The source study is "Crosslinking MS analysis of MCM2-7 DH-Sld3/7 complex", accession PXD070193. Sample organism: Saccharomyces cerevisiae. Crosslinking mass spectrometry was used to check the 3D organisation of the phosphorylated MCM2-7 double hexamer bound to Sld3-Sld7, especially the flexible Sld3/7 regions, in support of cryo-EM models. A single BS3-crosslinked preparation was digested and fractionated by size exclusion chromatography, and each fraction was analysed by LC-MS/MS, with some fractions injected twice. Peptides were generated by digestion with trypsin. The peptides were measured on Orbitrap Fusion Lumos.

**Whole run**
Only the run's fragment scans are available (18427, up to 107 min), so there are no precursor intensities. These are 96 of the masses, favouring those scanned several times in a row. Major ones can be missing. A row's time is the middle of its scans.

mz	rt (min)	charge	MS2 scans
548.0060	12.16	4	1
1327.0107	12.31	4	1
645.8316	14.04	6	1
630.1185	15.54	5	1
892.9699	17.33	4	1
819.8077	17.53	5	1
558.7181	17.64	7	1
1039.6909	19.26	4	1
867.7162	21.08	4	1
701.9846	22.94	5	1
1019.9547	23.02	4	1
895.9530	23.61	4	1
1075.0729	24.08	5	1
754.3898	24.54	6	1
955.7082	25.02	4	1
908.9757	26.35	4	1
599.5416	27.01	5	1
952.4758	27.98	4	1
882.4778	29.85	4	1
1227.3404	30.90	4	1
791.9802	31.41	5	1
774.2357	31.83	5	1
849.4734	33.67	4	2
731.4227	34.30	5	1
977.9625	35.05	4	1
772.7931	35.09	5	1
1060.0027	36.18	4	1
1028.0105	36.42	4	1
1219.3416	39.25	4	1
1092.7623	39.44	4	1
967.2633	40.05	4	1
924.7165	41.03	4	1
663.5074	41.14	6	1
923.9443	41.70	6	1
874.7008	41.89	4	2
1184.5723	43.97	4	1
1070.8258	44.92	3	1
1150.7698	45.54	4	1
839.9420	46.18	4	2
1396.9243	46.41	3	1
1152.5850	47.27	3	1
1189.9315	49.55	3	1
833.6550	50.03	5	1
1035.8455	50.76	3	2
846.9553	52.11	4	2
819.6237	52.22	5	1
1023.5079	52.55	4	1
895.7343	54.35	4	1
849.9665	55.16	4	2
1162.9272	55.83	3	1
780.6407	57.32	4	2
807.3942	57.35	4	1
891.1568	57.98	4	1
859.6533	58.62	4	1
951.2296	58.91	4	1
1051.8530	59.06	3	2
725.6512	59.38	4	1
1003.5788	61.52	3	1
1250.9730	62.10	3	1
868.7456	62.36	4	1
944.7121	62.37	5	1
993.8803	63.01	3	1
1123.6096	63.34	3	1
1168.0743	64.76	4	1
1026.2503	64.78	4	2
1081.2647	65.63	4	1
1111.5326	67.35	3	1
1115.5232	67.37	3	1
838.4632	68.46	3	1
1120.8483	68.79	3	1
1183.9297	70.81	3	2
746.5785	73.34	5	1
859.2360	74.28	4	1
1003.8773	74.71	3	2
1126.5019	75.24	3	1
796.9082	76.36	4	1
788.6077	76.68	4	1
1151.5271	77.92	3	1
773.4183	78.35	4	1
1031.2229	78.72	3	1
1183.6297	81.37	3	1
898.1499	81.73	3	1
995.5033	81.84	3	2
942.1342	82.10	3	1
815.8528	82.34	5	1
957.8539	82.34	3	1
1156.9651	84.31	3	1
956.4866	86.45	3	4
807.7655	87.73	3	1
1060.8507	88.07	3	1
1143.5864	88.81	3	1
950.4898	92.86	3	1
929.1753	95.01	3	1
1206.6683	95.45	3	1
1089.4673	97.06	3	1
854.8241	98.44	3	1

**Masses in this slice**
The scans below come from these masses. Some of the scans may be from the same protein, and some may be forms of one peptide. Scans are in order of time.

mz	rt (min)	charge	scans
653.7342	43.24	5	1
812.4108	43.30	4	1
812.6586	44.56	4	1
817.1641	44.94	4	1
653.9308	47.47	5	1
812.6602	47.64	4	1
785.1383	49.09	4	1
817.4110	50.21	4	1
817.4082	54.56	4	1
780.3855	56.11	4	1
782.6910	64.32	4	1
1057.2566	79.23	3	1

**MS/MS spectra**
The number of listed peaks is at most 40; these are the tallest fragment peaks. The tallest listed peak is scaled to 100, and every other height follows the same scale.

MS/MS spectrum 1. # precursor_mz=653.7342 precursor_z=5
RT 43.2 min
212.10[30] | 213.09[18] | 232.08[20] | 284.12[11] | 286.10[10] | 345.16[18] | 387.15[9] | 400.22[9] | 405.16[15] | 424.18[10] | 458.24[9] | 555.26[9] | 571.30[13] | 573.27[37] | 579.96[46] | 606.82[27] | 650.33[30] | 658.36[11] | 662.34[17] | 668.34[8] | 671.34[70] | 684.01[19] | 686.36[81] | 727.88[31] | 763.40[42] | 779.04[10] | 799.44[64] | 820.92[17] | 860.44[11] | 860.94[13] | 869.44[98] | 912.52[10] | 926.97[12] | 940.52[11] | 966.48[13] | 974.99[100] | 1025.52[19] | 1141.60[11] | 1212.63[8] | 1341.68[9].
Peak identities: y18^2+ at 974.99, y16^2+ at 869.44, b6 at 686.36, y12^2+ at 671.34, b7 at 799.44, y16^3+ at 579.96, y14^2+ at 763.40, b5 at 573.27, y13^2+ at 727.88, internal PN at 212.10, y18^3+ at 650.33, y11^2+ at 606.82, b2 at 232.08, y19^3+ at 684.01, y19^2+ at 1025.52, internal PD at 213.09, b3 at 345.16, y12-H2O^2+ at 662.34, y15^2+ at 820.92, internal SSET at 405.16, y10^2+ at 571.30, y16-NH3^2+ at 860.94, y18-NH3^2+ at 966.48, y10 at 1141.60, a6 at 658.36, y24^3+ at 860.44, y8 at 940.52, internal PDA at 284.12, b8 at 912.52, internal PNPD at 424.18, y12 at 1341.68, b4 at 458.24, b5-H2O at 555.26, y11 at 1212.63, b6-H2O at 668.34
Matches:
  AC(cam)ILDILLSSETPNPDAIEASNGTIQEHKK (confident, 99%)
Source protein: DNA replication regulator SLD3 (SLD3, P53135)

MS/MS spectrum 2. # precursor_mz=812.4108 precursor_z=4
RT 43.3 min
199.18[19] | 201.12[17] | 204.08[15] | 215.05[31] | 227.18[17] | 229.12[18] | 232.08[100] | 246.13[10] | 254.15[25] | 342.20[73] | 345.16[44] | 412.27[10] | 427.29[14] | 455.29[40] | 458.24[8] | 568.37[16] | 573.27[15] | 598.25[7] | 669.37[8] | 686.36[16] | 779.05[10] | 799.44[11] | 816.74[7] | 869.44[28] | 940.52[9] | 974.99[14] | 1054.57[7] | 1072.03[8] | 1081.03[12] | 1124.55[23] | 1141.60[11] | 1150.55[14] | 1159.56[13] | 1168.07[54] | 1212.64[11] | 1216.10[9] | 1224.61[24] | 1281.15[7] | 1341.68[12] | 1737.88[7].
Against scan 1, this peptide measures about 18.02 Da lighter. Shared peaks include scan 1's b6, b7, y8, y10, y11, y12, y16^2+ and y18^2+.
Peak identities: b2 at 232.08, internal ILD at 342.20, y22^2+ at 1168.07, b3 at 345.16, internal ILDI at 455.29, y16^2+ at 869.44, y23^2+ at 1224.61, y21^2+ at 1124.55, internal IL-CO at 199.18, internal LD at 229.12, internal IL at 227.18, internal LS at 201.12, b6 at 686.36, a2 at 204.08, b5 at 573.27, y18^2+ at 974.99, internal ILLS at 427.29, y22-NH3^2+ at 1159.56, y12 at 1341.68, y20^2+ at 1081.03, y11 at 1212.64, b7 at 799.44, y10 at 1141.60, y3 at 412.27, y22^3+ at 779.05, y8 at 940.52, y23-NH3^2+ at 1216.10, y20-H2O^2+ at 1072.03, y5 at 669.37, b4 at 458.24, y9 at 1054.57, y24^2+ at 1281.15, y23^3+ at 816.74, y16 at 1737.88
Matches:
  AC(cam)ILDILLSSET(-h2o)PNPDAIEASNGTIQEHKK (possible, 55%)
  AC(cam)ILDILLSSE(-h2o)TPNPDAIEASNGTIQEHKK (unlikely, 25%)
  AC(cam)ILDILLSS(-h2o)ETPNPDAIEASNGTIQEHKK (unlikely, 5%)
Source protein: DNA replication regulator SLD3 (SLD3, P53135)

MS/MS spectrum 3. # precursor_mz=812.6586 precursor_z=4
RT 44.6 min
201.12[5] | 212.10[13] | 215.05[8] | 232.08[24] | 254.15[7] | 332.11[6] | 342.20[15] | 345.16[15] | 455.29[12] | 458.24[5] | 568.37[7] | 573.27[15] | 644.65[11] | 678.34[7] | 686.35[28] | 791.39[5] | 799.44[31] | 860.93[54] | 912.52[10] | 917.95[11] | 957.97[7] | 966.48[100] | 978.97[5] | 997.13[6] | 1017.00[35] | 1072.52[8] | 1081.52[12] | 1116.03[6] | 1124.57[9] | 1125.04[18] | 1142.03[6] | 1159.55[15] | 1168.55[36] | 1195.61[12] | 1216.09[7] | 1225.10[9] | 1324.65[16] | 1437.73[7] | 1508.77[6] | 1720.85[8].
Against scan 1, this peptide measures about 17.03 Da lighter. Recurring here: scan 1's b2, b3, b4, b5, b6, b7 and b8. Shifted by that mass, divided by the ion's charge: that scan's y10 to 1124.57, y11 to 1195.61, y12 to 1324.65, y16^2+ to 860.93, y18^2+ to 966.48.
Peak identities: y18^2+ at 966.48, y16^2+ at 860.93, y22^2+ at 1168.55, y19^2+ at 1017.00, b7 at 799.44, b6 at 686.35, b2 at 232.08, y21^2+ at 1125.04, y12 at 1324.65, y22-H2O^2+ at 1159.55, internal ILD at 342.20, b3 at 345.16, b5 at 573.27, internal PN at 212.10, y11 at 1195.61, internal ILDI at 455.29, y20^2+ at 1081.52, y18^3+ at 644.65, y17^2+ at 917.95, b8 at 912.52, y23^2+ at 1225.10, y10 at 1124.57, y20-H2O^2+ at 1072.52, y16 at 1720.85, y19^3+ at 678.34, y23-H2O^2+ at 1216.09, y18-NH3^2+ at 957.97, y13 at 1437.73, y21-H2O^2+ at 1116.03, y14 at 1508.77, internal LS at 201.12, b4 at 458.24
Matches:
  AC(cam)ILDILLSSETPNPDAIEASN(-nh3)GTIQEHKK (possible, 55%)
  AC(cam)ILDILLSSETPNPDAIEASNGTIQ(-nh3)EHKK (unlikely, 10%)
  anything else (unlikely, 35%)
Source protein: DNA replication regulator SLD3 (SLD3, P53135), if the peptide is right

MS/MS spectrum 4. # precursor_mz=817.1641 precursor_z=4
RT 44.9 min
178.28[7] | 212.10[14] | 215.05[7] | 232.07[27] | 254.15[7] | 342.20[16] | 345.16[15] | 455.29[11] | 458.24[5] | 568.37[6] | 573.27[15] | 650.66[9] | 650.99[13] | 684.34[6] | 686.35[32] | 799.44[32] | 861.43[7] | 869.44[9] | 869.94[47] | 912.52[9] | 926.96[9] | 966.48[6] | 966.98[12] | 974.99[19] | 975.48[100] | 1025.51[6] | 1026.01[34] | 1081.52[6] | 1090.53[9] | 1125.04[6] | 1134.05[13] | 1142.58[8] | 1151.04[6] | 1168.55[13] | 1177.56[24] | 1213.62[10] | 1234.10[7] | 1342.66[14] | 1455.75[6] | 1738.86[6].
Relative to scan 1, this peptide measures about 0.99 Da heavier. Shared peaks include that scan's b2, b3, b4, b5, b6, b7 and b8. Shifted by that mass, divided by the ion's charge: that scan's y10 to 1142.58, y11 to 1213.62, y12 to 1342.66, y16^2+ to 869.94, y18^2+ to 975.48.
Peak identities: y18^2+ at 975.48, y16^2+ at 869.94, y19^2+ at 1026.01, b6 at 686.35, b7 at 799.44, b2 at 232.07, y22^2+ at 1177.56, internal ILD at 342.20, b3 at 345.16, b5 at 573.27, internal PN at 212.10, y12 at 1342.66, y22-H2O^2+ at 1168.55, y18^3+ M+1 at 650.99, y21^2+ at 1134.05, y18-NH3^2+ at 966.98, internal ILDI at 455.29, y11 at 1213.62, y18^3+ at 650.66, y20^2+ at 1090.53, y17^2+ at 926.96, b8 at 912.52, y10 at 1142.58, y16-NH3^2+ at 861.43, y23^2+ at 1234.10, y16 at 1738.86, y20-H2O^2+ at 1081.52, y21-H2O^2+ at 1125.04, y19^3+ at 684.34, y13 at 1455.75, y18-H2O^2+ at 966.48, b4 at 458.24
Matches:
  AC(cam)ILDILLSSETPNPDAIEASN(deam)GTIQEHKK (probable, 85%)
  AC(cam)ILDILLSSETPNPDAIEASNGTIQ(deam)EHKK (unlikely, 10%)
Source protein: DNA replication regulator SLD3 (SLD3, P53135)

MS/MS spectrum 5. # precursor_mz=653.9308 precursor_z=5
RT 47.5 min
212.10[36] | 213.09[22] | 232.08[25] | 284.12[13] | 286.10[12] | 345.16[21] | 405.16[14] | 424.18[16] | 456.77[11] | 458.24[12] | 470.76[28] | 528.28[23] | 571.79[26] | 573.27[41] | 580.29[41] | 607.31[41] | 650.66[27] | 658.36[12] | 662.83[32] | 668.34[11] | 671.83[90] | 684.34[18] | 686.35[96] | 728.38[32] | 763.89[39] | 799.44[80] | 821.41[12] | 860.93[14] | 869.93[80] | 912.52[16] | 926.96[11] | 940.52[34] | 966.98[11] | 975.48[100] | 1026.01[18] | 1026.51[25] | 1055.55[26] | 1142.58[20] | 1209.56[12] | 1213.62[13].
The same neutral mass as scan 4, at another charge, but 3 min later. The peaks in common include scan 4's y10, y11, y16^2+, y17^2+, y18^2+, y18^3+, y19^2+ and y19^3+.
Peak identities: y18^2+ at 975.48, b6 at 686.35, y12^2+ at 671.83, b7 at 799.44, y16^2+ at 869.93, b5 at 573.27, y11^2+ at 607.31, y16^3+ at 580.29, y14^2+ at 763.89, internal PN at 212.10, y8 at 940.52, y12-H2O^2+ at 662.83, y13^2+ at 728.38, y8^2+ at 470.76, y18^3+ at 650.66, y10^2+ at 571.79, y9 at 1055.55, y19^2+ M+1 at 1026.51, b2 at 232.08, y9^2+ at 528.28, internal PD at 213.09, b3 at 345.16, y10 at 1142.58, y19^2+ at 1026.01, y19^3+ at 684.34, internal PNPD at 424.18, b8 at 912.52, y16-H2O^2+ at 860.93, internal SSET at 405.16, y11 at 1213.62, internal PDA at 284.12, a6 at 658.36, b4 at 458.24, y15^2+ at 821.41, y17^2+ at 926.96, y18-NH3^2+ at 966.98, b6-H2O at 668.34
Matches:
  AC(cam)ILDILLSSETPNPDAIEASN(deam)GTIQEHKK (confident, 99%)
Source protein: DNA replication regulator SLD3 (SLD3, P53135)

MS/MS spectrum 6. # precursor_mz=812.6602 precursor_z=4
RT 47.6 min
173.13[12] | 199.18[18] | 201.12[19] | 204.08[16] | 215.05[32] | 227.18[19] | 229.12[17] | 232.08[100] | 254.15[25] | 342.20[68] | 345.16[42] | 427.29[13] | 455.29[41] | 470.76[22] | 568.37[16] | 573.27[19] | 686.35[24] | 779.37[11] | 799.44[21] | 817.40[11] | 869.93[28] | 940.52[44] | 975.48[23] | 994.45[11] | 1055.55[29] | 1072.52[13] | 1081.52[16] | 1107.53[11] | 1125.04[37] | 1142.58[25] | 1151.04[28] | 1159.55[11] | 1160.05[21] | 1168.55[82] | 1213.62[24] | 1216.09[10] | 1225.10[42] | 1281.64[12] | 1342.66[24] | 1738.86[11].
Peak identities: b2 at 232.08, y22^2+ at 1168.55, internal ILD at 342.20, y8 at 940.52, y23^2+ at 1225.10, b3 at 345.16, internal ILDI at 455.29, y21^2+ at 1125.04, b6 at 686.35, y8^2+ at 470.76, b7 at 799.44, y22-NH3^2+ at 1160.05, internal IL at 227.18, b5 at 573.27, internal LS at 201.12, internal IL-CO at 199.18, internal LD at 229.12, a2 at 204.08, y20^2+ at 1081.52, y20-H2O^2+ at 1072.52, internal ILLS at 427.29, internal LS-CO at 173.13, y24^2+ at 1281.64, y22^3+ at 779.37, y22-H2O^2+ at 1159.55, y23-H2O^2+ at 1216.09
Matches:
  AC(cam)ILDILLSSETPNPDAIEASN(-nh3)GTIQEHKK (unlikely, 20%)
  AC(cam)ILDILLSSETPN(-nh3)PDAIEASNGTIQEHKK (unlikely, 15%)
  anything else (likely, 65%)
Source protein: DNA replication regulator SLD3 (SLD3, P53135), if the peptide is right

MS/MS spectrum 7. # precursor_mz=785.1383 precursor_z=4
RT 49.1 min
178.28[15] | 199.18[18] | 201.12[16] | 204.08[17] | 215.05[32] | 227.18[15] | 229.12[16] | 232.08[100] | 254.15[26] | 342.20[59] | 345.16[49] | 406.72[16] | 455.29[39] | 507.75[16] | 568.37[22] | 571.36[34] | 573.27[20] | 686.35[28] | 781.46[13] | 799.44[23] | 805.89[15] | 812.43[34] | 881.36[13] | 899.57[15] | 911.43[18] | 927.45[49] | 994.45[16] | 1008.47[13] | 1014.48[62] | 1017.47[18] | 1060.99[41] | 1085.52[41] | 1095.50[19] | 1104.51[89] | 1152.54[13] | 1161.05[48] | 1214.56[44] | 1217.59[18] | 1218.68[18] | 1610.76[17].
Against scan 5, this peptide measures about 128.09 Da lighter. Recurring here: that scan's b2, b3, b5, b6 and b7. Moved by the same mass, divided by the ion's charge: scan 5's y8 to 812.43 (y7 here), y8^2+ to 406.72 (y7^2+ here), y9 to 927.45 (y8 here), y10 to 1014.48 (y9 here), y10^2+ to 507.75 (y9^2+ here).
Peak identities: b2 at 232.08, y21-H2O^2+ at 1104.51, y9 at 1014.48, internal ILD at 342.20, y8 at 927.45, b3 at 345.16, y22-H2O^2+ at 1161.05, y11 at 1214.56, y20-H2O^2+ at 1060.99, y10 at 1085.52, internal ILDI at 455.29, y7 at 812.43, b6 at 686.35, b7 at 799.44, b5 at 573.27, y23-H2O^2+ at 1217.59, internal IL-CO at 199.18, y17^2+ at 911.43, y19-H2O^2+ at 1017.47, a2 at 204.08, y15 at 1610.76, internal LS at 201.12, internal LD at 229.12, y9^2+ at 507.75, y7^2+ at 406.72, internal IL at 227.18, y15^2+ at 805.89
Matches:
  AC(cam)ILDILLSSETPNPDAIEASN(deam)GTIQEHK (probable, 90%)
Source protein: DNA replication regulator SLD3 (SLD3, P53135)

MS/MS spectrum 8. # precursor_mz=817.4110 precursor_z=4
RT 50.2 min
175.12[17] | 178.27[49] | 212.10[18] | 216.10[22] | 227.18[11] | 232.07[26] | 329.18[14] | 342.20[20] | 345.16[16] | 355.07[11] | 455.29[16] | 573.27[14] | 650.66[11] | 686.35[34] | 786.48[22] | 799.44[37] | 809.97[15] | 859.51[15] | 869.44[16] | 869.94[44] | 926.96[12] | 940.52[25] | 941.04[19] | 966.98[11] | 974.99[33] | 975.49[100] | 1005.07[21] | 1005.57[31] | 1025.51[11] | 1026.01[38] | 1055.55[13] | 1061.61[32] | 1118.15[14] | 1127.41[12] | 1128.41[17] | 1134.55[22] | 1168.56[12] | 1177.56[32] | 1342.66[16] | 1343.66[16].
Peak identities: y18^2+ at 975.49, y16^2+ at 869.94, y19^2+ at 1026.01, b7 at 799.44, b6 at 686.35, y22^2+ at 1177.56, b2 at 232.07, y8 at 940.52, internal ILD at 342.20, internal PN at 212.10, internal ILDI at 455.29, y12 M+1 at 1343.66, b3 at 345.16, y12 at 1342.66, b5 at 573.27, y9 at 1055.55, y22-H2O^2+ at 1168.56, y17^2+ at 926.96, y18-NH3^2+ at 966.98, y18^3+ at 650.66, internal IL at 227.18
Matches:
  AC(cam)ILDILLSSETPNPDAIEASN(deam)GTIQEHKK selected as M+1 (probable, 90%)
Source protein: DNA replication regulator SLD3 (SLD3, P53135)

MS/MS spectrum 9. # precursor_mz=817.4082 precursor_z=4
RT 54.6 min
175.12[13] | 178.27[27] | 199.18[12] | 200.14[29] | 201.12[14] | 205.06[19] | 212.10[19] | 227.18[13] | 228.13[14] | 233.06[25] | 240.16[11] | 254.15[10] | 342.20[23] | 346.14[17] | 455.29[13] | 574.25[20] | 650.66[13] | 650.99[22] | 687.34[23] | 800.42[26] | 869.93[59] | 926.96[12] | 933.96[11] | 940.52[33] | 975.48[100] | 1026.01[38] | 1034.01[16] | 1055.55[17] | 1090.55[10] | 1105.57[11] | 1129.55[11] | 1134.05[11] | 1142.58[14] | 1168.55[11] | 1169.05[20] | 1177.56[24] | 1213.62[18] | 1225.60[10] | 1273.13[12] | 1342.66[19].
Peak identities: none
Matches: unknown

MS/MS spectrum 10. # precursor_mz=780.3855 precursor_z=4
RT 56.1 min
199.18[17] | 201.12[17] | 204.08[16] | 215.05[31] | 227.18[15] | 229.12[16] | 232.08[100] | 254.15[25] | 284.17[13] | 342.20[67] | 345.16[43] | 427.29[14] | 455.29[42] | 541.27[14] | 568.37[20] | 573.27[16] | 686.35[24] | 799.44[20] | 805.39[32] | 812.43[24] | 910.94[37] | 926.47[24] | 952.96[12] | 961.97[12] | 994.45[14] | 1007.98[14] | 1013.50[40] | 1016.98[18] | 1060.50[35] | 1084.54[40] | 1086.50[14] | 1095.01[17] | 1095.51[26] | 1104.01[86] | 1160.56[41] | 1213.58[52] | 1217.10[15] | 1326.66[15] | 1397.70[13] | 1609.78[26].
Compared with scan 7, the neutral mass is about 19.01 Da lighter. The peaks in common include that scan's b2, b3, b5, b6, b7 and y7.
Peak identities: b2 at 232.08, y21^2+ at 1104.01, internal ILD at 342.20, y11 at 1213.58, b3 at 345.16, internal ILDI at 455.29, y22^2+ at 1160.56, y10 at 1084.54, y9 at 1013.50, y17^2+ at 910.94, y20^2+ at 1060.50, y15^2+ at 805.39, y21-NH3^2+ at 1095.51, y15 at 1609.78, b6 at 686.35, y8 at 926.47, y7 at 812.43, b7 at 799.44, y19^2+ at 1016.98, internal LS at 201.12, internal IL-CO at 199.18, y21-H2O^2+ at 1095.01, a2 at 204.08, b5 at 573.27, internal LD at 229.12, y12 at 1326.66, y23^2+ at 1217.10, internal IL at 227.18, y19-H2O^2+ at 1007.98, internal ILLS at 427.29, y4 at 541.27, y2 at 284.17, y13 at 1397.70
Matches:
  AC(cam)ILDILLSSET(-h2o)PNPDAIEASNGTIQEHK (possible, 55%)
  AC(cam)ILDILLSSE(-h2o)TPNPDAIEASNGTIQEHK (unlikely, 25%)
  AC(cam)ILDILLSS(-h2o)ETPNPDAIEASNGTIQEHK (unlikely, 5%)
Source protein: DNA replication regulator SLD3 (SLD3, P53135)

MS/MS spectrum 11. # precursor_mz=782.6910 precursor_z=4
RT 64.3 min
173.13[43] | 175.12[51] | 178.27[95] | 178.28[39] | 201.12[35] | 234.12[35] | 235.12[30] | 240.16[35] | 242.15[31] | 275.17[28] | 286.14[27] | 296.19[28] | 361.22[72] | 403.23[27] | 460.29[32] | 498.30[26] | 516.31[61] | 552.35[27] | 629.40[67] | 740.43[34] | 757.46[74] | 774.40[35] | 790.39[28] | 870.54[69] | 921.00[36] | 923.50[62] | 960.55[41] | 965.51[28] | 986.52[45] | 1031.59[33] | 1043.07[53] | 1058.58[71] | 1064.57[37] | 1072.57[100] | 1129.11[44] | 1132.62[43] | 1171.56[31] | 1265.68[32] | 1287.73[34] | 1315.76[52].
Peak identities: b20^2+ at 1072.57, y6 at 757.46, y7 at 870.54, y5 at 629.40, b17^2+ at 923.50, y4 at 516.31, b21^2+ at 1129.11, y6-NH3 at 740.43, b12 at 1287.73, y2 at 275.17, y3 at 403.23, b3 at 286.14, y4-H2O at 498.30
Matches:
  GLDLSLDHPLIIKSEDVPSNILQLLQQK selected as M+1 (probable, 90%)
Source protein: DNA replication regulator SLD3 (SLD3, P53135)

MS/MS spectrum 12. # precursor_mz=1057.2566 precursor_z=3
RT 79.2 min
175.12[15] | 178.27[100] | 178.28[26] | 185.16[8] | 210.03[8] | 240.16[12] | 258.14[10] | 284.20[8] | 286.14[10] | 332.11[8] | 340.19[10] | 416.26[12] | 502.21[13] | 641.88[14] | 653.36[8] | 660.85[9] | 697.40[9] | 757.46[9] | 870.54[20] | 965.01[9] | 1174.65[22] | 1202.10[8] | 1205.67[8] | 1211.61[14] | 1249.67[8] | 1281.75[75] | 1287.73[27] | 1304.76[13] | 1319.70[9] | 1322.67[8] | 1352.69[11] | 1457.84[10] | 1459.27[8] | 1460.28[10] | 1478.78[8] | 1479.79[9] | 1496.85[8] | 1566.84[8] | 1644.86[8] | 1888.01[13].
Peak identities: y11 at 1281.75, b12 at 1287.73, b11 at 1174.65, y7 at 870.54, internal K(ac)SED at 502.21, b17 at 1888.01, a3 at 258.14, b3 at 286.14, b13 at 1457.84, y6 at 757.46, internal PSNILQ at 653.36, internal SED at 332.11
Matches:
  GLDLSLDHPLIIK(ac)SEDVPSNILQLLQQK selected as M+1 (probable, 90%)
Source protein: DNA replication regulator SLD3 (SLD3, P53135)

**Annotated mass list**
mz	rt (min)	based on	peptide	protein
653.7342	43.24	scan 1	AC(cam)ILDILLSSETPNPDAIEASNGTIQEHKK	SLD3
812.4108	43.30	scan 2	AC(cam)ILDILLSSET(-h2o)PNPDAIEASNGTIQEHKK (site uncertain)	SLD3
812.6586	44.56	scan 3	AC(cam)ILDILLSSETPNPDAIEASN(-nh3)GTIQEHKK (uncertain)	SLD3, if the peptide is right
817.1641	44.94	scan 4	AC(cam)ILDILLSSETPNPDAIEASN(deam)GTIQEHKK (site uncertain)	SLD3
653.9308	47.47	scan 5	AC(cam)ILDILLSSETPNPDAIEASN(deam)GTIQEHKK	SLD3
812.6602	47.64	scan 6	AC(cam)ILDILLSSETPNPDAIEASN(-nh3)GTIQEHKK (only a guess)	SLD3, if the peptide is right
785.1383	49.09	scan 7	AC(cam)ILDILLSSETPNPDAIEASN(deam)GTIQEHK	SLD3
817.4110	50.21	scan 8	AC(cam)ILDILLSSETPNPDAIEASN(deam)GTIQEHKK selected as M+1	SLD3
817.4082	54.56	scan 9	unassigned	-
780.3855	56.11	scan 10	AC(cam)ILDILLSSET(-h2o)PNPDAIEASNGTIQEHK (site uncertain)	SLD3
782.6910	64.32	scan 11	GLDLSLDHPLIIKSEDVPSNILQLLQQK selected as M+1	SLD3
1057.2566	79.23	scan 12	GLDLSLDHPLIIK(ac)SEDVPSNILQLLQQK selected as M+1	SLD3

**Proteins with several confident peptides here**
- Scans 1, 2, 4, 5, 7, 8, 10, 11 and 12: 3 peptides of DNA replication regulator SLD3 (SLD3, P53135). These scans cover residues 16-43 and 350-379 of its 668 residues. Scans 3 and 6 may belong here too.